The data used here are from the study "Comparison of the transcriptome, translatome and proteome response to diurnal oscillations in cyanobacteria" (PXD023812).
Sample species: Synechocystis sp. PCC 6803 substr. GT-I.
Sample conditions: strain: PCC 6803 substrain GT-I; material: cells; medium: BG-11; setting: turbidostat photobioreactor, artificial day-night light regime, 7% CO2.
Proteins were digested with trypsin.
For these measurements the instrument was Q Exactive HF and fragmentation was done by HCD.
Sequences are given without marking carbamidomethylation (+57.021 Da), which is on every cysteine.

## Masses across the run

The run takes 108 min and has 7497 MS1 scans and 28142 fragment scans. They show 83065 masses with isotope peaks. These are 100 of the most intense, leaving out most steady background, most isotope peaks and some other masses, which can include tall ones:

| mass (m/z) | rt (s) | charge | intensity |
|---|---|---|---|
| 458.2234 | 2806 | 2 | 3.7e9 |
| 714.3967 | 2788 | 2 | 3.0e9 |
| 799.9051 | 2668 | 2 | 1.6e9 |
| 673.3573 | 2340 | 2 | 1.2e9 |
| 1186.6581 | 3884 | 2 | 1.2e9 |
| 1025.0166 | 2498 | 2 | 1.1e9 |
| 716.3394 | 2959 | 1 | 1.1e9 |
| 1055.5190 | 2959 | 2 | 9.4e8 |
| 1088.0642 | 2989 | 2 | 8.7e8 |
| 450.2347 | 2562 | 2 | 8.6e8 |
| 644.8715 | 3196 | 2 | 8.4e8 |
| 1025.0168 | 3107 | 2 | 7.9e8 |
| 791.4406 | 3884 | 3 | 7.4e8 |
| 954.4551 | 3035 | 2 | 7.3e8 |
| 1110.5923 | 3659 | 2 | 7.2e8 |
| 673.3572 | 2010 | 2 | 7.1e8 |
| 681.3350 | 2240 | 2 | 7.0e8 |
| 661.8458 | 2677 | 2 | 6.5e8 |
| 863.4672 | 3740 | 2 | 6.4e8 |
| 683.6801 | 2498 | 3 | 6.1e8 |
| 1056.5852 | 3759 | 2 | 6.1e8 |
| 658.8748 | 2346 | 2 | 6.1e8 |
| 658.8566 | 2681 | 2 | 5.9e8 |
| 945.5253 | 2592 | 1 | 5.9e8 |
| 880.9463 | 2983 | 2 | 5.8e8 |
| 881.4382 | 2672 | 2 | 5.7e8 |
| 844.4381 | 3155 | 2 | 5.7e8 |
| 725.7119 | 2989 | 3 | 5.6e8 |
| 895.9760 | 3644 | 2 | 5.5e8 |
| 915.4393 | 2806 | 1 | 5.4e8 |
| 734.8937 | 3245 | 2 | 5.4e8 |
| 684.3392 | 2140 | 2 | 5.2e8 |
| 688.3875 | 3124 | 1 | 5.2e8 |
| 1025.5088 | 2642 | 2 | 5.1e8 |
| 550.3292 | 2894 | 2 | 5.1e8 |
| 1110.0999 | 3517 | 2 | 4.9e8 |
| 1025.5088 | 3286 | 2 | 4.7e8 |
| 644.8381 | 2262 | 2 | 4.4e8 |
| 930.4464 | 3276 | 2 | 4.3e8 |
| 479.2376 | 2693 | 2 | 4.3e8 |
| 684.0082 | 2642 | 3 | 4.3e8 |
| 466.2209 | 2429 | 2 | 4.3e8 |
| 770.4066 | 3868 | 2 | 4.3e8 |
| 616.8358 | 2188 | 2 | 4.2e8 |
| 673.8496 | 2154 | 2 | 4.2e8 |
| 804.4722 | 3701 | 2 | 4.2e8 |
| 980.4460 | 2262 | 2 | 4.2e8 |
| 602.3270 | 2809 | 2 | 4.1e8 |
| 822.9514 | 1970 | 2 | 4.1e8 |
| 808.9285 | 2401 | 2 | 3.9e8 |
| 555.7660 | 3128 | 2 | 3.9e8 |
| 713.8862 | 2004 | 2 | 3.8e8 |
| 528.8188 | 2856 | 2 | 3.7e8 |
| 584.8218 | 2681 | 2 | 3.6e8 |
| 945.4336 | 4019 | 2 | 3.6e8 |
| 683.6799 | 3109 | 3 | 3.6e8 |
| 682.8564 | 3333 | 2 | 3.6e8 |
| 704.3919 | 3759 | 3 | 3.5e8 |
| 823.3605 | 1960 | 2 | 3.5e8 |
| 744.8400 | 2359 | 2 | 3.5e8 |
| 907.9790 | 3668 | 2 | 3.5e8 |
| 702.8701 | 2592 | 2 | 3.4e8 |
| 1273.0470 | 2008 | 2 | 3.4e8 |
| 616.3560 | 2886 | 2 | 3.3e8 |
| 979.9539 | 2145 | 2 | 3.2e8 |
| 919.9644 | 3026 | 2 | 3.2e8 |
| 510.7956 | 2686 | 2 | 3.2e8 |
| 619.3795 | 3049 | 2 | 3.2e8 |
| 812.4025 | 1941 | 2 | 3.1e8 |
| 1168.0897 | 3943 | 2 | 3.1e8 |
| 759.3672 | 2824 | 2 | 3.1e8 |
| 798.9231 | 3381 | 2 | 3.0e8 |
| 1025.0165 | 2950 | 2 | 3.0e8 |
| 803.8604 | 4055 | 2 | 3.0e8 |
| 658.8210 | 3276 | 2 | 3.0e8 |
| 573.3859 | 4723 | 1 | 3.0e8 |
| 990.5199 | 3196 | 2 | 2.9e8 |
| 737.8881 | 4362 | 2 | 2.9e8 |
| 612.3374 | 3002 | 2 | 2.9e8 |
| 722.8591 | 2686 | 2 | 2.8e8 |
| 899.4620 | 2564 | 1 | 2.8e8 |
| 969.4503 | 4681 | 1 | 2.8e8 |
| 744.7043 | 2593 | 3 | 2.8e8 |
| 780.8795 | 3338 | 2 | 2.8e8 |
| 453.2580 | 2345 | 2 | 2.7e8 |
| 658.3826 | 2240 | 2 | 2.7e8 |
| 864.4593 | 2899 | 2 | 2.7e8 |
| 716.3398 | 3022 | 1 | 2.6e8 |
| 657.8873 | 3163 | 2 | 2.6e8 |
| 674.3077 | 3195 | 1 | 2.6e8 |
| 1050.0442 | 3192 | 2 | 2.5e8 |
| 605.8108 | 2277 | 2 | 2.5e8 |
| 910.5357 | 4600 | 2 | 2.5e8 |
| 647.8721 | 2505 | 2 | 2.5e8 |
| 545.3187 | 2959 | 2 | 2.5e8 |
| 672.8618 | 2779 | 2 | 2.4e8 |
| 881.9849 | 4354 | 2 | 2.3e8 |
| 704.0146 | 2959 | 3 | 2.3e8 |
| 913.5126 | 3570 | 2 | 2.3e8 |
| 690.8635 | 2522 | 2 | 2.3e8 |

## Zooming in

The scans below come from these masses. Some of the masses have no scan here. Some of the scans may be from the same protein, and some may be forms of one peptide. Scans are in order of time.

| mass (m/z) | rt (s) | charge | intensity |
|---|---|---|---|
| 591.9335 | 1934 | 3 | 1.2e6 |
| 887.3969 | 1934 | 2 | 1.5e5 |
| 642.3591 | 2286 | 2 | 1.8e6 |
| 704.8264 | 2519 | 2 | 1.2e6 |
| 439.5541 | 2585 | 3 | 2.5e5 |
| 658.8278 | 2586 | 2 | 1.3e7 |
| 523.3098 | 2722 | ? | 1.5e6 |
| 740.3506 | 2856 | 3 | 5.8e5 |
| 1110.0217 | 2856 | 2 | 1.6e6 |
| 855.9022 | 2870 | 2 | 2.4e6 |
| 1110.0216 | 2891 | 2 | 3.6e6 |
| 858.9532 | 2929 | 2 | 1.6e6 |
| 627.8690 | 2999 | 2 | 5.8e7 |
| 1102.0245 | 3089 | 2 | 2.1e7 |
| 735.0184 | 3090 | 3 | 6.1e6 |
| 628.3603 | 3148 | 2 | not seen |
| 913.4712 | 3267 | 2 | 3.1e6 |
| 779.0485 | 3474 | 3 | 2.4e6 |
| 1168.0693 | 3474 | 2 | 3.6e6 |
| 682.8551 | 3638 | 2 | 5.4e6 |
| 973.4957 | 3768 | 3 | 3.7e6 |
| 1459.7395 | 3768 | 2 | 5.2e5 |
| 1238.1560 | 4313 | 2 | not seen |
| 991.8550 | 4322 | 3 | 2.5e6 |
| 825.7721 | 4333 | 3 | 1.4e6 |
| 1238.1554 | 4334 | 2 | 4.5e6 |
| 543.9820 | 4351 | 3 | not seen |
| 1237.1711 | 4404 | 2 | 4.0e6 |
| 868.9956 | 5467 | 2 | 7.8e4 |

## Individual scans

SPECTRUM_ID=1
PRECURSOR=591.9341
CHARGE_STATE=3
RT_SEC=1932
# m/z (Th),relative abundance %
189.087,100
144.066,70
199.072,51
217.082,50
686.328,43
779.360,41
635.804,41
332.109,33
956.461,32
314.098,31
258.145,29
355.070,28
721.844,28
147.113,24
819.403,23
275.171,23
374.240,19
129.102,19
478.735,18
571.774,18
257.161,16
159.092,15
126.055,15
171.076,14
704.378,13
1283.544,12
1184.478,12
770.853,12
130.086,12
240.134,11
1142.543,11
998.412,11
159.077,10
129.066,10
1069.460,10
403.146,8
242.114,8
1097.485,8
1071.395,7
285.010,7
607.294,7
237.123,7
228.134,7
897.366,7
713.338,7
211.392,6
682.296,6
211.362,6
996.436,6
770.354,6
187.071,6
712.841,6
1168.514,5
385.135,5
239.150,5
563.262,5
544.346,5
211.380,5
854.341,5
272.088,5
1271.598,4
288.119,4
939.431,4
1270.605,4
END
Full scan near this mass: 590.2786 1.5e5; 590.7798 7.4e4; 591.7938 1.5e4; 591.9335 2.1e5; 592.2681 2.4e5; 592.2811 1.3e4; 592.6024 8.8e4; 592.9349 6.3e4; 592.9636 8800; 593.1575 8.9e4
Best hit: DTDATGAWHDCGIVQK, probability 99%
Source protein: Delta-aminolevulinic acid dehydratase (hemB, P77969)
Identified fragments: [(129.066, "GA internal"), (129.102, "y1-H2O"), (130.086, "y1-NH3"), (147.113, "y1"), (159.077, "TG internal"), (159.092, "immonium W"), (187.071, "DA internal"), (189.087, "a2"), (199.072, "b2-H2O"), (217.082, "b2"), (228.134, "VQ internal"), (257.161, "y2-H2O"), (258.145, "y2-NH3"), (275.171, "y2"), (288.119, "TDA internal"), (314.098, "b3-H2O"), (332.109, "b3"), (374.240, "y3"), (385.135, "b4-H2O"), (403.146, "b4"), (478.735, "y8²⁺"), (544.346, "y5"), (563.262, "y9-NH3²⁺"), (571.774, "y9²⁺"), (607.294, "y10²⁺"), (635.804, "y11²⁺"), (686.328, "y12²⁺"), (704.378, "y6"), (712.841, "y13-H2O²⁺"), (713.338, "y13-NH3²⁺"), (721.844, "y13²⁺"), (770.354, "y14-H2O²⁺"), (770.853, "y14-NH3²⁺"), (779.360, "y14²⁺"), (819.403, "y7"), (939.431, "y8-NH3"), (956.461, "y8"), (1142.543, "y9"), (1270.605, "y11"), (1271.598, "y11 iso1")]

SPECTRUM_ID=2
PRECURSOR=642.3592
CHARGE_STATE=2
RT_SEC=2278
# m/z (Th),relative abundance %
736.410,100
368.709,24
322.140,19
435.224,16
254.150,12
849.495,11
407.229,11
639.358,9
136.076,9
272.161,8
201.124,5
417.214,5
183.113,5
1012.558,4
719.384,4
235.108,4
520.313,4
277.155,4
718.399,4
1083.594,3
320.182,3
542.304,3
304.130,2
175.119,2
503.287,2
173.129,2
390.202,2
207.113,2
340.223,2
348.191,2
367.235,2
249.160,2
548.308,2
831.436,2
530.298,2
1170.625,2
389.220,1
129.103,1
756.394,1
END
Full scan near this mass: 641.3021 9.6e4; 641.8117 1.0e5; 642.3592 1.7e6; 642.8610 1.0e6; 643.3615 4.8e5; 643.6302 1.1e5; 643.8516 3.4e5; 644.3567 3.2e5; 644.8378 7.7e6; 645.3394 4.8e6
Best hit: ISAYLPPGGPGVR, probability 99%
Source protein: Biotin carboxylase (accC, Q55160)
Identified fragments: [(136.076, "immonium Y"), (173.129, "a2"), (175.119, "y1"), (183.113, "b2-H2O"), (201.124, "b2"), (207.113, "AY-CO internal"), (235.108, "AY internal"), (249.160, "YL-CO internal"), (254.150, "b3-H2O"), (272.161, "b3"), (277.155, "YL internal"), (304.130, "SAY-H2O internal"), (320.182, "y7²⁺"), (322.140, "SAY internal"), (348.191, "AYL internal"), (368.709, "y8²⁺"), (407.229, "a4"), (417.214, "b4-H2O"), (435.224, "b4"), (520.313, "a5"), (530.298, "b5-H2O"), (542.304, "y6"), (548.308, "b5"), (639.358, "y7"), (719.384, "y8-NH3"), (736.410, "y8"), (849.495, "y9"), (1012.558, "y10"), (1083.594, "y11"), (1170.625, "y12")]

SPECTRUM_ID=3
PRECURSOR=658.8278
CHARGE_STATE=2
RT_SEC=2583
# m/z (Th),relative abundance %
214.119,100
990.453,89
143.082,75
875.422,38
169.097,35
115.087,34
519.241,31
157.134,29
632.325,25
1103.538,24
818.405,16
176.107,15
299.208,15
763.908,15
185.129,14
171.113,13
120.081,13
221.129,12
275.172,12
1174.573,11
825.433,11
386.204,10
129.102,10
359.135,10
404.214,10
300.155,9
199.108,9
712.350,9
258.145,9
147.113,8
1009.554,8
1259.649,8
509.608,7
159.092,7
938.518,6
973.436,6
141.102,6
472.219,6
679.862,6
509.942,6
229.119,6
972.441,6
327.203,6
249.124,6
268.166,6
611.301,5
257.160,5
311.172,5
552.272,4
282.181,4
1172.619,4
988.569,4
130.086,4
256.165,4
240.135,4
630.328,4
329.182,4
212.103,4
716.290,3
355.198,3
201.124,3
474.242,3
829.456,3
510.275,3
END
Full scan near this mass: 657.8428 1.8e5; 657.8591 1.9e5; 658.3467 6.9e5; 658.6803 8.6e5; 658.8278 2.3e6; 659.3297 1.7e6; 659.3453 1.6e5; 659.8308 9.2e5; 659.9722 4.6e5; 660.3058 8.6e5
Best hit: AAALN(+0.98)GWIDEQK, probability 99%
Source protein: Delta-aminolevulinic acid dehydratase (hemB, P77969)
Identified fragments: [(115.087, "a2"), (129.102, "y1-H2O"), (130.086, "y1-NH3"), (143.082, "b2"), (147.113, "y1"), (157.134, "AL-CO internal"), (159.092, "immonium W"), (185.129, "AL internal"), (201.124, "LN(+0.98)-CO internal"), (214.119, "b3"), (229.119, "LN(+0.98) internal"), (256.165, "AAL internal"), (257.160, "y2-H2O"), (258.145, "y2-NH3"), (275.172, "y2"), (299.208, "a4"), (300.155, "ALN(+0.98) internal"), (327.203, "b4"), (359.135, "N(+0.98)GW internal"), (386.204, "y3-H2O"), (404.214, "y3"), (472.219, "LN(+0.98)GW internal"), (519.241, "y4"), (552.272, "y9²⁺"), (632.325, "y5"), (818.405, "y6"), (875.422, "y7"), (972.441, "y8-H2O"), (973.436, "y8-NH3"), (990.453, "y8"), (1103.538, "y9"), (1174.573, "y10")]

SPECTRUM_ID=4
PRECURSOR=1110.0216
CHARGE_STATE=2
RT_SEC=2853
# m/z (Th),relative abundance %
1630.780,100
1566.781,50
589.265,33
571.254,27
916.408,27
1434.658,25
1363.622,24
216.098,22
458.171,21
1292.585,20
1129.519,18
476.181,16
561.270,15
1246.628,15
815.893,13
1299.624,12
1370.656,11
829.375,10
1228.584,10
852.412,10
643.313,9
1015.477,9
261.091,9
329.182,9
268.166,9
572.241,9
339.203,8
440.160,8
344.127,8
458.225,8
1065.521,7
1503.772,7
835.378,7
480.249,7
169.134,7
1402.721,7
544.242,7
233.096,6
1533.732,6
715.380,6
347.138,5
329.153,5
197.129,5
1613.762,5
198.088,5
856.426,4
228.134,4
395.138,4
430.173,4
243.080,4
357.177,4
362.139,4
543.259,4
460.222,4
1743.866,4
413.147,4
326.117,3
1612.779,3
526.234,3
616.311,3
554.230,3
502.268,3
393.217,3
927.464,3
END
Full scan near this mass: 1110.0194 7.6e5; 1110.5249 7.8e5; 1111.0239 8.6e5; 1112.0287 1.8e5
Best hit: EMTNLPVAAYNVSGEYSM(+15.99)VK, probability 99%
Source protein: Delta-aminolevulinic acid dehydratase (hemB, P77969)
Identified fragments: [(169.134, "PV-CO internal"), (197.129, "PV internal"), (198.088, "TN-H2O internal"), (216.098, "TN internal"), (228.134, "NL internal"), (233.096, "a2"), (243.080, "b2-H2O"), (261.091, "b2"), (268.166, "PVA internal"), (329.182, "TNL internal"), (339.203, "PVAA internal"), (344.127, "b3-H2O"), (347.138, "MTN internal"), (362.139, "b3"), (393.217, "y3"), (458.171, "b4-H2O"), (460.222, "MTNL internal"), (476.181, "b4"), (480.249, "y4"), (502.268, "PVAAY internal"), (561.270, "a5"), (571.254, "b5-H2O"), (572.241, "b5-NH3"), (589.265, "b5"), (616.311, "PVAAYN internal"), (643.313, "y5"), (815.893, "y15²⁺"), (829.375, "y7"), (852.412, "y8-CH4SO"), (856.426, "b8"), (916.408, "y8"), (927.464, "b9"), (1015.477, "y9"), (1065.521, "y10-CH4SO"), (1129.519, "y10"), (1228.584, "y11-CH4SO"), (1292.585, "y11"), (1299.624, "y12-CH4SO"), (1363.622, "y12"), (1370.656, "y13-CH4SO"), (1434.658, "y13"), (1533.732, "y14"), (1566.781, "y15-CH4SO"), (1612.779, "y15-H2O"), (1613.762, "y15-NH3"), (1630.780, "y15"), (1743.866, "y16")]
Likely also present: IDTSGELTGVGIQITQDQDTK [z=2] - y7 835.378, y11 1246.628, y13 1402.721, y14 1503.772

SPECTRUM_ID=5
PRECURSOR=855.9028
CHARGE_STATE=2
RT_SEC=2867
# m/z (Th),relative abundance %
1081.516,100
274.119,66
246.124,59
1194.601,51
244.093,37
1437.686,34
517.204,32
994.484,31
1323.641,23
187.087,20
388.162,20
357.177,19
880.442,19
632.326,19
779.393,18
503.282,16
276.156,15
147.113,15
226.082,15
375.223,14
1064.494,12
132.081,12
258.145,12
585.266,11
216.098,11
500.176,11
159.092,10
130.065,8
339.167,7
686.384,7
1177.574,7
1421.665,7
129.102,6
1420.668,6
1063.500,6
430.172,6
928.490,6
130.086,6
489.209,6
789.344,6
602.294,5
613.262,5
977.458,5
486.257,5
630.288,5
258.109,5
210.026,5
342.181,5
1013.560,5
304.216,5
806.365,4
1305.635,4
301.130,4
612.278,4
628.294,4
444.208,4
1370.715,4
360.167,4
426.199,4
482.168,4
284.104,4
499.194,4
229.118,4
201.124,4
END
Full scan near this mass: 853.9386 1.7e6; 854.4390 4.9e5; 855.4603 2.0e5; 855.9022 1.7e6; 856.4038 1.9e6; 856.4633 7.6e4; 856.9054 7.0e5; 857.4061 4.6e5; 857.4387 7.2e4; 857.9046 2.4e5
Best hit: SWNELSNTFEQVEK, probability 99%
Source protein: Sll1863 protein (sll1863, P74485)
Identified fragments: [(129.102, "y1-H2O"), (130.086, "y1-NH3"), (147.113, "y1"), (159.092, "immonium W"), (201.124, "LS internal"), (216.098, "NT internal"), (226.082, "NE-H2O internal"), (229.118, "VE internal"), (244.093, "NE internal"), (246.124, "a2"), (258.109, "EQ internal"), (258.145, "y2-H2O"), (274.119, "b2"), (276.156, "y2"), (301.130, "WN internal"), (339.167, "NEL-H2O internal"), (357.177, "NEL internal"), (360.167, "a3"), (375.223, "y3"), (388.162, "b3"), (430.172, "WNE internal"), (444.208, "NELS internal"), (486.257, "y4-NH3"), (489.209, "a4"), (499.194, "b4-H2O"), (500.176, "b4-NH3"), (503.282, "y4"), (517.204, "b4"), (602.294, "a5"), (612.278, "b5-H2O"), (613.262, "b5-NH3"), (630.288, "b5"), (632.326, "y5"), (779.393, "y6"), (880.442, "y7"), (977.458, "y8-NH3"), (994.484, "y8"), (1063.500, "y9-H2O"), (1064.494, "y9-NH3"), (1081.516, "y9"), (1177.574, "y10-NH3"), (1194.601, "y10"), (1305.635, "y11-H2O"), (1323.641, "y11"), (1420.668, "y12-NH3"), (1421.665, "y12-NH3 iso1"), (1437.686, "y12")]

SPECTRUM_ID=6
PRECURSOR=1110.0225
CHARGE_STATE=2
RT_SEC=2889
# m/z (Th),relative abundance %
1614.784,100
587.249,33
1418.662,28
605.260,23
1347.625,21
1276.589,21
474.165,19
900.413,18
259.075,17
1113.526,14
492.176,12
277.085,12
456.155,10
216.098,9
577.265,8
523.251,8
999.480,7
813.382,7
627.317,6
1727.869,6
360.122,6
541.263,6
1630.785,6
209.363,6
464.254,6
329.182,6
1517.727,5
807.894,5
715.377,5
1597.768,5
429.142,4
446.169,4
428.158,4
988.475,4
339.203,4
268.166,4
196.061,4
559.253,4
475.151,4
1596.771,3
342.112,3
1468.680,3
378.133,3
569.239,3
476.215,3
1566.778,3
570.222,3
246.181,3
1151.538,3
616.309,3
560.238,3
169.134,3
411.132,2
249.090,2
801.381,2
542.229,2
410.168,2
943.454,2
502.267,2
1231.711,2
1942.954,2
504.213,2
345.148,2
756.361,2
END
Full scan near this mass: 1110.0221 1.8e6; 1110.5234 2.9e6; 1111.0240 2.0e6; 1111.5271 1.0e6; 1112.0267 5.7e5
Best hit: EM(+15.99)TNLPVAAYNVSGEYSMVK, probability 99%
Source protein: Delta-aminolevulinic acid dehydratase (hemB, P77969)
Identified fragments: [(216.098, "TN internal"), (246.181, "y2"), (249.090, "a2"), (259.075, "b2-H2O"), (268.166, "PVA internal"), (277.085, "b2"), (329.182, "TNL internal"), (339.203, "PVAA internal"), (360.122, "b3-H2O"), (378.133, "b3"), (464.254, "y4"), (474.165, "b4-H2O"), (475.151, "b4-NH3"), (476.215, "M(+15.99)TNL internal"), (492.176, "b4"), (502.267, "PVAAY internal"), (541.263, "b5-CH4SO"), (577.265, "a5"), (587.249, "b5-H2O"), (605.260, "b5"), (616.309, "PVAAYN internal"), (627.317, "y5"), (756.361, "y6"), (801.381, "b7"), (807.894, "y15²⁺"), (813.382, "y7"), (900.413, "y8"), (943.454, "b9"), (999.480, "y9"), (1113.526, "y10"), (1276.589, "y11"), (1347.625, "y12"), (1418.662, "y13"), (1517.727, "y14"), (1596.771, "y15-H2O"), (1597.768, "y15-NH3"), (1614.784, "y15"), (1727.869, "y16"), (1942.954, "y18")]

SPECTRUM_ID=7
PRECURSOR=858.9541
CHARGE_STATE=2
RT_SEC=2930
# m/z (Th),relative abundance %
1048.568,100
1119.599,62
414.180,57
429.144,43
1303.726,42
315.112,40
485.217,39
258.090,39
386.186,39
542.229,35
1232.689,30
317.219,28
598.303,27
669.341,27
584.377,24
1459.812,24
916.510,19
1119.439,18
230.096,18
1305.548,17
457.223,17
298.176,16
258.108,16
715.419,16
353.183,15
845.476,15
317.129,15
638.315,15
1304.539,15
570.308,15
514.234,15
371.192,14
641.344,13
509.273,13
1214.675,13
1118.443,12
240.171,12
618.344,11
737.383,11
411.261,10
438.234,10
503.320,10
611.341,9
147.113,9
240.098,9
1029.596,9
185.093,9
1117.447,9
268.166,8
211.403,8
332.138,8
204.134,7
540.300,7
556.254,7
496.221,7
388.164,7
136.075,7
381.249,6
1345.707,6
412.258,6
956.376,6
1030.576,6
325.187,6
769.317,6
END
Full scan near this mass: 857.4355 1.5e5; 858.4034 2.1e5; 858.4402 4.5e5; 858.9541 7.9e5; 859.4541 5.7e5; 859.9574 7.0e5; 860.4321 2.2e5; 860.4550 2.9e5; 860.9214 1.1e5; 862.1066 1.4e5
Best hit: PCGVALAPTLVEAYQK, probability 99%
Source protein: Bifunctional purine biosynthesis protein PurH (purH, P74741)
Identified fragments: [(136.075, "immonium Y"), (147.113, "y1"), (230.096, "a2"), (258.090, "b2"), (315.112, "b3"), (317.129, "CGV internal"), (386.186, "a4"), (388.164, "CGVA internal"), (411.261, "PTLV internal"), (414.180, "b4"), (438.234, "y3"), (457.223, "a5"), (485.217, "b5"), (509.273, "y4"), (540.300, "PTLVE internal"), (570.308, "a6"), (598.303, "b6"), (611.341, "PTLVEA internal"), (638.315, "y5"), (641.344, "a7"), (669.341, "b7"), (737.383, "y6"), (1048.568, "y9"), (1119.599, "y10"), (1214.675, "y11-H2O"), (1232.689, "y11"), (1303.726, "y12"), (1459.812, "y14")]

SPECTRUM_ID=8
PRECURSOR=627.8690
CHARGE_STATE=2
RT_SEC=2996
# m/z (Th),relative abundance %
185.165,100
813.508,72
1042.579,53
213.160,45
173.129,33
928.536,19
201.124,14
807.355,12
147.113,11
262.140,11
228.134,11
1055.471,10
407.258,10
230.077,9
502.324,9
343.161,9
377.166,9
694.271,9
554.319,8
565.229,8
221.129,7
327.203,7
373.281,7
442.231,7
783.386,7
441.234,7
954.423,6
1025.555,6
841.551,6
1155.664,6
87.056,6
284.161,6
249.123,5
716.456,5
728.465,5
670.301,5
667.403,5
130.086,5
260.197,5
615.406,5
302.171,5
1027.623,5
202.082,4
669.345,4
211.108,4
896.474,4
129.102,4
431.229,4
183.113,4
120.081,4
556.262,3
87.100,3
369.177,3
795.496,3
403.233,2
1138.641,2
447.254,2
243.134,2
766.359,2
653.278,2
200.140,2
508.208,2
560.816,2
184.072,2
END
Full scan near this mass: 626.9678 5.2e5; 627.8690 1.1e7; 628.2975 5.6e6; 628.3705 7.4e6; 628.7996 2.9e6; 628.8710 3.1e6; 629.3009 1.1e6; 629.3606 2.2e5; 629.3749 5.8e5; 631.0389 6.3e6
Best hit: VLNDPTLELLK, probability 99%
Source protein: Delta-aminolevulinic acid dehydratase (hemB, P77969)
Identified fragments: [(87.056, "immonium N"), (129.102, "y1-H2O"), (130.086, "y1-NH3"), (147.113, "y1"), (185.165, "a2"), (200.140, "LN-CO internal"), (202.082, "ND-CO internal"), (213.160, "b2"), (228.134, "LN internal"), (230.077, "ND internal"), (243.134, "LE internal"), (260.197, "y2"), (327.203, "b3"), (343.161, "LND internal"), (373.281, "y3"), (407.258, "y7²⁺"), (441.234, "PTLE internal"), (442.231, "b4"), (502.324, "y4"), (554.319, "PTLEL internal"), (615.406, "y5"), (667.403, "PTLELL internal"), (716.456, "y6"), (795.496, "y7-H2O"), (813.508, "y7"), (928.536, "y8"), (1025.555, "y9-NH3"), (1042.579, "y9"), (1138.641, "y10-NH3"), (1155.664, "y10")]

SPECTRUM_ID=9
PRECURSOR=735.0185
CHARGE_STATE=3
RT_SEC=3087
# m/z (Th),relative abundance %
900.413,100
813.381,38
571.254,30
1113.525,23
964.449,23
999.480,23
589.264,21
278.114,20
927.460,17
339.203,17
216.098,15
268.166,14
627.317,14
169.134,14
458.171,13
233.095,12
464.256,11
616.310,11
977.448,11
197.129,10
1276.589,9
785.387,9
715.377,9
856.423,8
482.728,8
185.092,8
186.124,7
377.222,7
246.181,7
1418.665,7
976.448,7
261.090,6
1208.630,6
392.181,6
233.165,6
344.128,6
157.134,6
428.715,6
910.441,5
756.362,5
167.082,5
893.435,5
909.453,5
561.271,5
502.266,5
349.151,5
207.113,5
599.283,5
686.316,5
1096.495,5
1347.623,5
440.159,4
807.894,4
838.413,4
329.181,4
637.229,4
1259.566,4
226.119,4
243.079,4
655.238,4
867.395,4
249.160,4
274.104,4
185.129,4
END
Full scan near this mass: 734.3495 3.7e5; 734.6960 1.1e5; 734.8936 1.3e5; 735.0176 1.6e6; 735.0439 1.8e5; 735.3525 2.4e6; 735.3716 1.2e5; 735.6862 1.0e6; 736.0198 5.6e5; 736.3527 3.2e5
Relative to scan 4, the neutral mass is about 15.99 Da lighter. The peaks in common include that scan's b2, b5, b8 and b9. Shifted by that mass: that scan's y3 to 377.222, y4 to 464.256, y5 to 627.317, y7 to 813.381, y8 to 900.413.
Best hit: EMTNLPVAAYNVSGEYSMVK, probability 99%
Source protein: Delta-aminolevulinic acid dehydratase (hemB, P77969)
Identified fragments: [(169.134, "PV-CO internal"), (197.129, "PV internal"), (216.098, "TN internal"), (233.095, "a2"), (243.079, "b2-H2O"), (246.181, "y2"), (261.090, "b2"), (268.166, "PVA internal"), (274.104, "SGE internal"), (278.114, "YN internal"), (329.181, "TNL internal"), (339.203, "PVAA internal"), (344.128, "b3-H2O"), (349.151, "AYN internal"), (377.222, "y3"), (458.171, "b4-H2O"), (464.256, "y4"), (502.266, "PVAAY internal"), (561.271, "a5"), (571.254, "b5-H2O"), (589.264, "b5"), (616.310, "PVAAYN internal"), (627.317, "y5"), (686.316, "b6"), (756.362, "y6"), (785.387, "b7"), (807.894, "y15²⁺"), (813.381, "y7"), (838.413, "b8-H2O"), (856.423, "b8"), (900.413, "y8"), (909.453, "b9-H2O"), (910.441, "b9-NH3"), (927.460, "b9"), (999.480, "y9"), (1096.495, "y10-NH3"), (1113.525, "y10"), (1259.566, "y11-NH3"), (1276.589, "y11"), (1347.623, "y12"), (1418.665, "y13")]

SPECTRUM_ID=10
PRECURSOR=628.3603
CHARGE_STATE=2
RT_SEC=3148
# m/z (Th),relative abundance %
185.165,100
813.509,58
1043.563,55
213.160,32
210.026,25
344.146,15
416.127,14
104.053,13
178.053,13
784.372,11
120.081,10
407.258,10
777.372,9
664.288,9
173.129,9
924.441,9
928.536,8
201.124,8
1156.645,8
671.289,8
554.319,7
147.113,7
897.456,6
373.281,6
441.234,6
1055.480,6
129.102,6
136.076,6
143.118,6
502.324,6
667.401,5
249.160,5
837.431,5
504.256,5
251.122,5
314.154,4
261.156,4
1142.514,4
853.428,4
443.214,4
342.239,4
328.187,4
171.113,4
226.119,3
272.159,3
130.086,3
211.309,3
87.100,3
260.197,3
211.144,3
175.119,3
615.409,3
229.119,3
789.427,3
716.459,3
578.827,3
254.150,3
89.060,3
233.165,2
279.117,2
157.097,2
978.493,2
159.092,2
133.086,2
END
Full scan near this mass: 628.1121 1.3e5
Against scan 8, the neutral mass is about 0.98 Da heavier. Shared peaks include scan 8's y2, y3, y4, y5, y6, y7, y7²⁺ and y8. Moved by the same mass: that scan's b3 to 328.187, b4 to 443.214, y9 to 1043.563, y10 to 1156.645.
Best hit: VLN(+0.98)DPTLELLK, probability 99%
Source protein: Delta-aminolevulinic acid dehydratase (hemB, P77969)
Identified fragments: [(129.102, "y1-H2O"), (130.086, "y1-NH3"), (147.113, "y1"), (185.165, "a2"), (201.124, "LN(+0.98)-CO internal"), (213.160, "b2"), (229.119, "LN(+0.98) internal"), (260.197, "y2"), (328.187, "b3"), (344.146, "LN(+0.98)D internal"), (373.281, "y3"), (407.258, "y7²⁺"), (441.234, "PTLE internal"), (443.214, "b4"), (502.324, "y4"), (554.319, "PTLEL internal"), (578.827, "y10²⁺"), (615.409, "y5"), (667.401, "PTLELL internal"), (716.459, "y6"), (813.509, "y7"), (928.536, "y8"), (1043.563, "y9"), (1156.645, "y10")]

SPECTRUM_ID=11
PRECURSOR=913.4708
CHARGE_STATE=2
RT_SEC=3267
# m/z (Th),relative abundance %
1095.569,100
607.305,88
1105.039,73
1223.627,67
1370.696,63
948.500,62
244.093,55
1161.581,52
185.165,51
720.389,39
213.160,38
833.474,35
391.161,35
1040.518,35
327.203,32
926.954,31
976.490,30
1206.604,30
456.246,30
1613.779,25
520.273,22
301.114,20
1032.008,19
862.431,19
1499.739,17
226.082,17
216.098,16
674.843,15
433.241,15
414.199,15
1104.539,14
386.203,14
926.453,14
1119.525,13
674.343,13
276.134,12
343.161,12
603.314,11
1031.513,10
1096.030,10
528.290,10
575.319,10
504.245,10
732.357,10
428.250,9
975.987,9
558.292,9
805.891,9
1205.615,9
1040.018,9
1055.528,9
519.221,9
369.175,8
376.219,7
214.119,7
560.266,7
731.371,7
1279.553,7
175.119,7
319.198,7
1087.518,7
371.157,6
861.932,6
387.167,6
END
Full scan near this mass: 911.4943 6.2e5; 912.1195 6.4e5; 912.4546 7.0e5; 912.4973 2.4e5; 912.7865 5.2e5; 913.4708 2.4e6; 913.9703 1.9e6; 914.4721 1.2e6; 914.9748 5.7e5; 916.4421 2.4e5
Best hit: LVNEFQFDLISSGGTAK, probability 99%
Source protein: Bifunctional purine biosynthesis protein PurH (purH, P74741)
Identified fragments: [(185.165, "a2"), (213.160, "b2"), (214.119, "VN internal"), (216.098, "GGT internal"), (226.082, "NE-H2O internal"), (244.093, "NE internal"), (276.134, "FQ internal"), (319.198, "y3"), (327.203, "b3"), (343.161, "VNE internal"), (376.219, "y4"), (391.161, "NEF internal"), (428.250, "a4"), (433.241, "y5"), (456.246, "b4"), (504.245, "QFDL internal"), (519.221, "NEFQ internal"), (520.273, "y6"), (575.319, "a5"), (603.314, "b5"), (607.305, "y7"), (720.389, "y8"), (731.371, "b6"), (833.474, "y9"), (948.500, "y10"), (1095.569, "y11"), (1205.615, "y12-H2O"), (1206.604, "y12-NH3"), (1223.627, "y12"), (1370.696, "y13"), (1499.739, "y14"), (1613.779, "y15")]

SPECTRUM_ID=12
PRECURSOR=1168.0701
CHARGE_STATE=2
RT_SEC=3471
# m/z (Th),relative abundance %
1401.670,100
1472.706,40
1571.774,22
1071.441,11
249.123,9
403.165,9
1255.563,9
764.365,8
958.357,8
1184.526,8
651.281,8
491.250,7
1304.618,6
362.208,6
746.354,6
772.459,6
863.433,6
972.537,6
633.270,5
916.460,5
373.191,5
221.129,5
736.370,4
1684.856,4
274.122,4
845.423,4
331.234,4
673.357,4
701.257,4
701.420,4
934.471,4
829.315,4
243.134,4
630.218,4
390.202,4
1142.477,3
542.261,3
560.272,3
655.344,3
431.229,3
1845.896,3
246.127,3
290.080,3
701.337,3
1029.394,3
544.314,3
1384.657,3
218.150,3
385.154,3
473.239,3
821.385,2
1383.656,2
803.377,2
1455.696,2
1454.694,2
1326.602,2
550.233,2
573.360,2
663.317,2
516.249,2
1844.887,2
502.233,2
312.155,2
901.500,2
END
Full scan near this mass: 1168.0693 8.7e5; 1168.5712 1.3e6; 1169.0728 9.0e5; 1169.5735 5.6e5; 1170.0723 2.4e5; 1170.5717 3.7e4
Best hit: TFLECIVAPGCDAEAQEILAK, probability 99%
Source protein: Bifunctional purine biosynthesis protein PurH (purH, P74741)
Identified fragments: [(218.150, "y2"), (221.129, "a2"), (243.134, "LE internal"), (246.127, "CI-CO internal"), (249.123, "b2"), (274.122, "CI internal"), (290.080, "EC internal"), (331.234, "y3"), (362.208, "b3"), (373.191, "CIV internal"), (385.154, "LEC-H2O internal"), (390.202, "FLE internal"), (403.165, "LEC internal"), (473.239, "b4-H2O"), (491.250, "b4"), (502.233, "ECIV internal"), (516.249, "LECI internal"), (550.233, "FLEC internal"), (573.360, "y5"), (630.218, "PGCDAE internal"), (633.270, "b5-H2O"), (651.281, "b5"), (701.337, "y13²⁺"), (701.420, "y6"), (736.370, "a6"), (746.354, "b6-H2O"), (764.365, "b6"), (772.459, "y7"), (845.423, "b7-H2O"), (863.433, "b7"), (901.500, "y8"), (916.460, "b8-H2O"), (934.471, "b8"), (972.537, "y9"), (1304.618, "y12"), (1383.656, "y13-H2O"), (1384.657, "y13-H2O iso1"), (1401.670, "y13"), (1454.694, "y14-H2O"), (1455.696, "y14-H2O iso1"), (1472.706, "y14"), (1571.774, "y15"), (1684.856, "y16"), (1844.887, "y17"), (1845.896, "y17 iso1")]

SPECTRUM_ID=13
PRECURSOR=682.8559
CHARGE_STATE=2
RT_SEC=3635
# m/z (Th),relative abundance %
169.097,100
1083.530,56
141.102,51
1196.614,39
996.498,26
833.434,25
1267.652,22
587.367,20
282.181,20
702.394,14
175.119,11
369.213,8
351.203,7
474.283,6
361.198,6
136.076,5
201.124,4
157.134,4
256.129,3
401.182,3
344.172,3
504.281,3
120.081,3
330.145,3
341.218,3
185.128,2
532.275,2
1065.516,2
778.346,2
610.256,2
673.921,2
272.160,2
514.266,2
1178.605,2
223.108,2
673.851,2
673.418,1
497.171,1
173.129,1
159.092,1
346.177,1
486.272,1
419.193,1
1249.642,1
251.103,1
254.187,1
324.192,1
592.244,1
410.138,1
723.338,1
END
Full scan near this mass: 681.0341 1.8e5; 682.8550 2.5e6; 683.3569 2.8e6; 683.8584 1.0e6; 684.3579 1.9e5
Best hit: PALSYMDIIWR, probability 99%
Source protein: Delta-aminolevulinic acid dehydratase (hemB, P77969)
Identified fragments: [(136.076, "immonium Y"), (141.102, "a2"), (157.134, "AL-CO internal"), (159.092, "immonium W"), (169.097, "b2"), (173.129, "LS-CO internal"), (175.119, "y1"), (185.128, "AL internal"), (201.124, "LS internal"), (223.108, "SY-CO internal"), (251.103, "SY internal"), (254.187, "a3"), (272.160, "ALS internal"), (282.181, "b3"), (341.218, "a4"), (344.172, "y2-NH3"), (351.203, "b4-H2O"), (361.198, "y2"), (369.213, "b4"), (410.138, "YMD internal"), (474.283, "y3"), (497.171, "SYMD internal"), (504.281, "a5"), (514.266, "b5-H2O"), (532.275, "b5"), (587.367, "y4"), (673.851, "precursor-H2O²⁺"), (702.394, "y5"), (778.346, "b7"), (833.434, "y6"), (996.498, "y7"), (1065.516, "y8-H2O"), (1083.530, "y8"), (1178.605, "y9-H2O"), (1196.614, "y9"), (1249.642, "y10-H2O"), (1267.652, "y10")]

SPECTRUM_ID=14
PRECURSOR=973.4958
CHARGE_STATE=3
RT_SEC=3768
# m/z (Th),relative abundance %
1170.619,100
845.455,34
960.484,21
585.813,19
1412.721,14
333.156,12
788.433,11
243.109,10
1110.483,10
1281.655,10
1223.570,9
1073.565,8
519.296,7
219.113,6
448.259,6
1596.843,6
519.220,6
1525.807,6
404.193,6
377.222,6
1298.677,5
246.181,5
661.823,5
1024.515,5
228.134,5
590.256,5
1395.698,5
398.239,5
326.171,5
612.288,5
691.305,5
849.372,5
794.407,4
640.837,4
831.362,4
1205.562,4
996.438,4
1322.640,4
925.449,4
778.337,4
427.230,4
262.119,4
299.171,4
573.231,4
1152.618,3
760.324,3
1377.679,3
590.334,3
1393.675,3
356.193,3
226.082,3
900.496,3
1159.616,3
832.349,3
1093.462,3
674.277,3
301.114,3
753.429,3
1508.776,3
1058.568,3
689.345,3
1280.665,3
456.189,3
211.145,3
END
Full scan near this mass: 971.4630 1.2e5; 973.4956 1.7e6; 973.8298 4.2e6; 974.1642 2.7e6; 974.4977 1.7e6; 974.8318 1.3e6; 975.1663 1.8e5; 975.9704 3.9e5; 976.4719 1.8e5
Best hit: AFNADATSAFGGIVALNQPLDGPTAAAMVK, probability 99%
Source protein: Bifunctional purine biosynthesis protein PurH (purH, P74741)
Identified fragments: [(211.145, "PL internal"), (219.113, "b2"), (228.134, "LN internal"), (243.109, "NQ internal"), (246.181, "y2"), (262.119, "FN internal"), (299.171, "ALN internal"), (301.114, "NAD internal"), (326.171, "PLD internal"), (333.156, "b3"), (356.193, "LNQ internal"), (377.222, "y3"), (398.239, "VALN internal"), (404.193, "b4"), (427.230, "ALNQ internal"), (448.259, "y4"), (519.220, "b5"), (519.296, "y5"), (573.231, "b6-NH3"), (585.813, "y12²⁺"), (590.256, "b6"), (590.334, "y6"), (640.837, "y13-H2O²⁺"), (674.277, "b7-NH3"), (691.305, "b7"), (760.324, "b8-H2O"), (778.337, "b8"), (788.433, "y8"), (831.362, "b9-H2O"), (832.349, "b9-NH3"), (845.455, "y9"), (849.372, "b9"), (960.484, "y10"), (996.438, "b10"), (1073.565, "y11"), (1093.462, "b12-NH3"), (1110.483, "b12"), (1152.618, "y12-H2O"), (1170.619, "y12"), (1205.562, "b13-H2O"), (1223.570, "b13"), (1280.665, "y13-H2O"), (1281.655, "y13-NH3"), (1298.677, "y13"), (1322.640, "b14"), (1393.675, "b15"), (1395.698, "y14-NH3"), (1412.721, "y14"), (1508.776, "y15-NH3"), (1525.807, "y15"), (1596.843, "y16")]

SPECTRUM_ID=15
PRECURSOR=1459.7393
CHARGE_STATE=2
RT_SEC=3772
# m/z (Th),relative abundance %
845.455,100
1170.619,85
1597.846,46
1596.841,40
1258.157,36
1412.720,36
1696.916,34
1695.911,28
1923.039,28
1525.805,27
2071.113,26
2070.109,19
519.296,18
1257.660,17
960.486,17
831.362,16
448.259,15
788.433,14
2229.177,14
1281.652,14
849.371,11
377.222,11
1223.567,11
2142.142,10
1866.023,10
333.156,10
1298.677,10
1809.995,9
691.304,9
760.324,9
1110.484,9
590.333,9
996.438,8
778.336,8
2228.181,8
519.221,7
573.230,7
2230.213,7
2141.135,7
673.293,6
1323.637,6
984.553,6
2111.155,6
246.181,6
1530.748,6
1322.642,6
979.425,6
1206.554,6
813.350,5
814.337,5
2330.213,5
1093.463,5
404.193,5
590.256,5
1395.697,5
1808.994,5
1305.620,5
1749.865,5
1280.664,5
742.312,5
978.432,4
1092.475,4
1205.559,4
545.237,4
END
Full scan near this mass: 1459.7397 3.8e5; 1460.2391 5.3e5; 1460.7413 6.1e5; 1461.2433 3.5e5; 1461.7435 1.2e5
Same neutral mass as scan 14, at another charge and at about the same time. The peaks in common include scan 14's y8, y9, y10, y12, y13, y14, y15 and y16.
Best hit: AFNADATSAFGGIVALNQPLDGPTAAAMVK, probability 99%
Source protein: Bifunctional purine biosynthesis protein PurH (purH, P74741)
Identified fragments: [(246.181, "y2"), (333.156, "b3"), (377.222, "y3"), (404.193, "b4"), (448.259, "y4"), (519.221, "b5"), (519.296, "y5"), (573.230, "b6-NH3"), (590.256, "b6"), (590.333, "y6"), (673.293, "b7-H2O"), (691.304, "b7"), (760.324, "b8-H2O"), (778.336, "b8"), (788.433, "y8"), (831.362, "b9-H2O"), (845.455, "y9"), (849.371, "b9"), (960.486, "y10"), (978.432, "b10-H2O"), (996.438, "b10"), (1092.475, "b12-H2O"), (1093.463, "b12-NH3"), (1110.484, "b12"), (1170.619, "y12"), (1205.559, "b13-H2O"), (1206.554, "b13-NH3"), (1223.567, "b13"), (1258.157, "y26²⁺"), (1280.664, "y13-H2O"), (1281.652, "y13-NH3"), (1298.677, "y13"), (1305.620, "b14-NH3"), (1322.642, "b14"), (1323.637, "b14 iso1"), (1395.697, "y14-NH3"), (1412.720, "y14"), (1525.805, "y15"), (1596.841, "y16"), (1597.846, "y16 iso1"), (1695.911, "y17"), (1696.916, "y17 iso1"), (1808.994, "y18"), (1809.995, "y18 iso1"), (1866.023, "y19"), (1923.039, "y20"), (2070.109, "y21"), (2071.113, "y21 iso1"), (2141.135, "y22"), (2142.142, "y22 iso1"), (2228.181, "y23"), (2229.177, "y23 iso1")]

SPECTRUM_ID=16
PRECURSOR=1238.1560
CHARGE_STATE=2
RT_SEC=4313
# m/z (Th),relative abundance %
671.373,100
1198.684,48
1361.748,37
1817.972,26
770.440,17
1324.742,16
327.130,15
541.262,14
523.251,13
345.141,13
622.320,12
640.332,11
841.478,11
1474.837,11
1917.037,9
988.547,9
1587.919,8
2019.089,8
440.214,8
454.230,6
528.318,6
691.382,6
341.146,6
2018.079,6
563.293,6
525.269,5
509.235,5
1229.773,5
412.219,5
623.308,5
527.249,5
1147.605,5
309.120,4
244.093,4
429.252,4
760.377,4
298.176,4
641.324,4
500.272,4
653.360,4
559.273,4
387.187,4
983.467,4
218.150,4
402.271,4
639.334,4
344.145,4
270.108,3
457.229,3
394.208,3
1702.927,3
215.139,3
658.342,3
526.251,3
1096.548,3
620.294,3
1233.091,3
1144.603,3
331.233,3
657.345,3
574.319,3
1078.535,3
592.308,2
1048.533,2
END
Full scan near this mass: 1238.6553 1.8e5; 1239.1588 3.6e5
Best hit: ENTLTVN(+0.98)DLIYPLFAVPGN(+0.98)AIAK, probability 99%
Source protein: Delta-aminolevulinic acid dehydratase (hemB, P77969)
Identified fragments: [(215.139, "TL internal"), (218.150, "y2"), (244.093, "b2"), (270.108, "PGN(+0.98) internal"), (327.130, "b3-H2O"), (331.233, "y3"), (341.146, "PGN(+0.98)A internal"), (344.145, "N(+0.98)DL internal"), (345.141, "b3"), (402.271, "y4"), (429.252, "PLFA internal"), (440.214, "b4-H2O"), (454.230, "PGN(+0.98)AI internal"), (457.229, "N(+0.98)DLI internal"), (500.272, "y5-NH3"), (525.269, "PGN(+0.98)AIA internal"), (528.318, "PLFAV internal"), (541.262, "b5-H2O"), (559.273, "b5"), (574.319, "y6"), (640.332, "b6-H2O"), (658.342, "b6"), (671.373, "y7"), (770.440, "y8"), (841.478, "y9"), (983.467, "b9-H2O"), (988.547, "y10"), (1096.548, "b10-H2O"), (1198.684, "y12"), (1361.748, "y13"), (1474.837, "y14"), (1587.919, "y15"), (1817.972, "y17"), (1917.037, "y18"), (2018.079, "y19"), (2019.089, "y19 iso1")]

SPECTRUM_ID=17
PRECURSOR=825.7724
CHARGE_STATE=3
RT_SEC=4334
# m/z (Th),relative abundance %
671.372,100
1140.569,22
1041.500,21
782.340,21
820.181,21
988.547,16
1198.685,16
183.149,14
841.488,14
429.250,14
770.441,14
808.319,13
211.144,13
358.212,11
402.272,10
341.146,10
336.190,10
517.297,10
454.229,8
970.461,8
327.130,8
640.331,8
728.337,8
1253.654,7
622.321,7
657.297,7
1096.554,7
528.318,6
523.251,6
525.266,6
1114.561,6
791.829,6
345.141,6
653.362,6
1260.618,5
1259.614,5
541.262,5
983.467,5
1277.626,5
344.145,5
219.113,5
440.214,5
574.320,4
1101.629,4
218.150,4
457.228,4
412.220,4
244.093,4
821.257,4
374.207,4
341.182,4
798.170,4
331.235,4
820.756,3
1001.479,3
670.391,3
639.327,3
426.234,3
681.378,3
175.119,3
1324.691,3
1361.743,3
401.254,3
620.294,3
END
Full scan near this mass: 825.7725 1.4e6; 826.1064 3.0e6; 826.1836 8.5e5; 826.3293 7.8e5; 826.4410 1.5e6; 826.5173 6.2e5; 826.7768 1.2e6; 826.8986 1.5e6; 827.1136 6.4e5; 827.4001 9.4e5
Same neutral mass as scan 16, at another charge and at about the same time. Recurring here: scan 16's y3, y4, y6, y7, y8, y10, y12 and y13.
Best hit: ENTLTVN(+0.98)DLIYPLFAVPGN(+0.98)AIAK, probability 95%
Source protein: Delta-aminolevulinic acid dehydratase (hemB, P77969)
Identified fragments: [(183.149, "PL-CO internal"), (211.144, "PL internal"), (218.150, "y2"), (219.113, "FA internal"), (244.093, "b2"), (327.130, "b3-H2O"), (331.235, "y3"), (336.190, "y7²⁺"), (341.146, "PGN(+0.98)A internal"), (344.145, "N(+0.98)DL internal"), (345.141, "b3"), (358.212, "PLF internal"), (374.207, "IYP internal"), (402.272, "y4"), (429.250, "PLFA internal"), (440.214, "b4-H2O"), (454.229, "PGN(+0.98)AI internal"), (457.228, "N(+0.98)DLI internal"), (517.297, "y5"), (525.266, "PGN(+0.98)AIA internal"), (528.318, "PLFAV internal"), (541.262, "b5-H2O"), (574.320, "y6"), (640.331, "b6-H2O"), (671.372, "y7"), (681.378, "y13²⁺"), (770.441, "y8"), (983.467, "b9-H2O"), (988.547, "y10"), (1001.479, "b9"), (1096.554, "b10-H2O"), (1101.629, "y11"), (1114.561, "b10"), (1198.685, "y12"), (1259.614, "b11-H2O"), (1260.618, "b11-H2O iso1"), (1277.626, "b11"), (1361.743, "y13")]

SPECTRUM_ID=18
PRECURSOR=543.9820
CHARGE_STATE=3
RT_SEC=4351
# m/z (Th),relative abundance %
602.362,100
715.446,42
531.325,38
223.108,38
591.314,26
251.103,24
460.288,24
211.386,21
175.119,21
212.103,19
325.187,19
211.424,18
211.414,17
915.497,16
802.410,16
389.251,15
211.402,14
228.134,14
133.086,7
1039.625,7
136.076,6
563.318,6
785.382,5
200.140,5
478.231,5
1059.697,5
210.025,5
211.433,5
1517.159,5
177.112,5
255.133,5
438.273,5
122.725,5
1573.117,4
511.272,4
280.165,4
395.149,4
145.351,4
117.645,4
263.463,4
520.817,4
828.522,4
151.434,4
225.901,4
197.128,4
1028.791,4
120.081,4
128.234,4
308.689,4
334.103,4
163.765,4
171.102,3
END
Best hit: SYLNIPNIIAAALTR, probability 99%
Source protein: Biotin carboxylase (accC, Q55160)
Identified fragments: [(136.076, "immonium Y"), (175.119, "y1"), (200.140, "LN-CO internal"), (212.103, "PN internal"), (223.108, "a2"), (228.134, "LN internal"), (251.103, "b2"), (325.187, "NIP internal"), (389.251, "y3"), (438.273, "LNIP internal"), (460.288, "y4"), (478.231, "b4"), (531.325, "y5"), (563.318, "a5"), (591.314, "b5"), (602.362, "y6"), (715.446, "y7"), (785.382, "b7-NH3"), (802.410, "b7"), (828.522, "y8"), (915.497, "b8"), (1039.625, "y10")]

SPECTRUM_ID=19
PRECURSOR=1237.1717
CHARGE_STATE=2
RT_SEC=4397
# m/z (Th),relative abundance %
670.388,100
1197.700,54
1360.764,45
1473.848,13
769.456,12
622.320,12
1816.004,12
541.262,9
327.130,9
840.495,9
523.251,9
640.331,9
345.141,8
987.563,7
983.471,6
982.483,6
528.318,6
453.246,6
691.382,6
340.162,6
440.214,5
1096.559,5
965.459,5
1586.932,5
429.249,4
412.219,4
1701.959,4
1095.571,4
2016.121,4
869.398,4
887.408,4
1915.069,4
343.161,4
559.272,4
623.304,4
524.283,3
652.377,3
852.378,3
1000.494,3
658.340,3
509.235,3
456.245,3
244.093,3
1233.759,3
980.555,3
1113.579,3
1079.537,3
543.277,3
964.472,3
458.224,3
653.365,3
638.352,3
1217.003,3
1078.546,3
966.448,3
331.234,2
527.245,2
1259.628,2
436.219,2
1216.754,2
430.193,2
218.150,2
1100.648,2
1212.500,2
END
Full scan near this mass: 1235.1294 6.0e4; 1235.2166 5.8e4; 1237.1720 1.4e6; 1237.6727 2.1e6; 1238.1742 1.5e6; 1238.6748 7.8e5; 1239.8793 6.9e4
Compared with scan 17, the neutral mass is about 1.97 Da lighter. The peaks in common include scan 17's b2, b3, y2 and y3.
Best hit: ENTLTVNDLIYPLFAVPGNAIAK, probability 99%
Source protein: Delta-aminolevulinic acid dehydratase (hemB, P77969)
Identified fragments: [(218.150, "y2"), (244.093, "b2"), (327.130, "b3-H2O"), (331.234, "y3"), (340.162, "PGNA internal"), (343.161, "NDL internal"), (345.141, "b3"), (429.249, "PLFA internal"), (430.193, "TVND internal"), (440.214, "b4-H2O"), (453.246, "PGNAI internal"), (456.245, "NDLI internal"), (458.224, "b4"), (524.283, "PGNAIA internal"), (528.318, "PLFAV internal"), (541.262, "b5-H2O"), (559.272, "b5"), (640.331, "b6-H2O"), (653.365, "y7-NH3"), (658.340, "b6"), (670.388, "y7"), (769.456, "y8"), (840.495, "y9"), (869.398, "b8-H2O"), (887.408, "b8"), (982.483, "b9-H2O"), (983.471, "b9-NH3"), (987.563, "y10"), (1000.494, "b9"), (1095.571, "b10-H2O"), (1096.559, "b10-NH3"), (1100.648, "y11"), (1113.579, "b10"), (1197.700, "y12"), (1360.764, "y13"), (1473.848, "y14"), (1586.932, "y15"), (1701.959, "y16"), (1816.004, "y17"), (1915.069, "y18"), (2016.121, "y19")]

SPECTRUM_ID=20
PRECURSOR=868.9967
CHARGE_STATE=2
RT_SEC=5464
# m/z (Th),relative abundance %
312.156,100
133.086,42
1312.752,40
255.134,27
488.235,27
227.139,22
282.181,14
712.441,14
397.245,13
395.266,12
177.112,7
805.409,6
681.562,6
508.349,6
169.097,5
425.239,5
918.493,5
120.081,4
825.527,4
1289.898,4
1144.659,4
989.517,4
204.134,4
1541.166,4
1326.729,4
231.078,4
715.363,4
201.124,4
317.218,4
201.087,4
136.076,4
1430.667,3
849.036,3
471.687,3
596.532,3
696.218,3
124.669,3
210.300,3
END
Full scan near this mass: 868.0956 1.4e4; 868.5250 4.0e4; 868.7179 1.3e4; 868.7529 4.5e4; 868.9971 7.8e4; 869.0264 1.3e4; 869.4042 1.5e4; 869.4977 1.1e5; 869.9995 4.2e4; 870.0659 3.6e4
Best hit: (+26.02)-DLGIPAIILFGIPEDK, probability 35%; none of these, probability 65%
Source protein: Delta-aminolevulinic acid dehydratase (hemB, P77969), if the peptide is right
Identified fragments: [(120.081, "immonium F"), (169.097, "PA internal"), (227.139, "a2"), (255.134, "b2"), (282.181, "IPA internal"), (312.156, "b3"), (395.266, "IPAI internal"), (397.245, "a4"), (425.239, "b4"), (488.235, "y4"), (508.349, "PAIIL internal"), (805.409, "y7"), (918.493, "y8"), (1144.659, "y10"), (1312.752, "y12")]

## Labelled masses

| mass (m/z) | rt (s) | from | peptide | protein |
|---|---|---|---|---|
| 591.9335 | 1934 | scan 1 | DTDATGAWHDCGIVQK | hemB |
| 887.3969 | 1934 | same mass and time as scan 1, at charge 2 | DTDATGAWHDCGIVQK | hemB |
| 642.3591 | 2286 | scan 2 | ISAYLPPGGPGVR | accC |
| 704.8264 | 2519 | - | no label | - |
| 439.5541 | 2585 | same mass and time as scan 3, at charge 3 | AAALN(+0.98)GWIDEQK | hemB |
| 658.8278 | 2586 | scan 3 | AAALN(+0.98)GWIDEQK | hemB |
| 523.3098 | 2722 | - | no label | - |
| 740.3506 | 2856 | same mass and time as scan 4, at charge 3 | EMTNLPVAAYNVSGEYSM(+15.99)VK | hemB |
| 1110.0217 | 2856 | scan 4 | EMTNLPVAAYNVSGEYSM(+15.99)VK | hemB |
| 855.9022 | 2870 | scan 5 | SWNELSNTFEQVEK | Sll1863 protein (P74485) |
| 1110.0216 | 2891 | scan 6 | EM(+15.99)TNLPVAAYNVSGEYSMVK | hemB |
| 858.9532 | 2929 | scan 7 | PCGVALAPTLVEAYQK | purH |
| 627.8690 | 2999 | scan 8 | VLNDPTLELLK | hemB |
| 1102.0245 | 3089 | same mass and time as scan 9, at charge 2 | EMTNLPVAAYNVSGEYSMVK | hemB |
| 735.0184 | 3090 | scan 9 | EMTNLPVAAYNVSGEYSMVK | hemB |
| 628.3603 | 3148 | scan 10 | VLN(+0.98)DPTLELLK | hemB |
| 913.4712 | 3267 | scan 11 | LVNEFQFDLISSGGTAK | purH |
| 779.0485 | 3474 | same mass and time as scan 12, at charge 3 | TFLECIVAPGCDAEAQEILAK | purH |
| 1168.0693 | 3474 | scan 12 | TFLECIVAPGCDAEAQEILAK | purH |
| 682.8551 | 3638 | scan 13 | PALSYMDIIWR | hemB |
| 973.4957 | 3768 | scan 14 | AFNADATSAFGGIVALNQPLDGPTAAAMVK | purH |
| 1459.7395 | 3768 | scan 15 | AFNADATSAFGGIVALNQPLDGPTAAAMVK | purH |
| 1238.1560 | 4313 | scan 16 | ENTLTVN(+0.98)DLIYPLFAVPGN(+0.98)AIAK | hemB |
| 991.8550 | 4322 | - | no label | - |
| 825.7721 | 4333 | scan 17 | ENTLTVN(+0.98)DLIYPLFAVPGN(+0.98)AIAK | hemB |
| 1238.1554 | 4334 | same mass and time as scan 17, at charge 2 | ENTLTVN(+0.98)DLIYPLFAVPGN(+0.98)AIAK | hemB |
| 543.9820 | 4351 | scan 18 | SYLNIPNIIAAALTR | accC |
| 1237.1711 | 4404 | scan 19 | ENTLTVNDLIYPLFAVPGNAIAK | hemB |
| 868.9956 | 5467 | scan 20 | (+26.02)-DLGIPAIILFGIPEDK (only a guess) | hemB, if the peptide is right |

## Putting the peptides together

- Scans 1, 3, 4, 6, 8, 9, 10, 13, 16, 17 and 19: 6 peptides of Delta-aminolevulinic acid dehydratase (hemB, P77969). These scans cover residues 22-44, 85-100, 141-151, 252-262 and 265-296 of its 327 residues. Scan 20 may belong here too.
- Scans 2 and 18: 2 peptides of Biotin carboxylase (accC, Q55160). These scans cover residues 60-74 and 356-368 of its 448 residues.
- Scans 7, 11, 12, 14 and 15: 4 peptides of Bifunctional purine biosynthesis protein PurH (purH, P74741). These scans cover residues 22-38 and 278-344 of its 511 residues.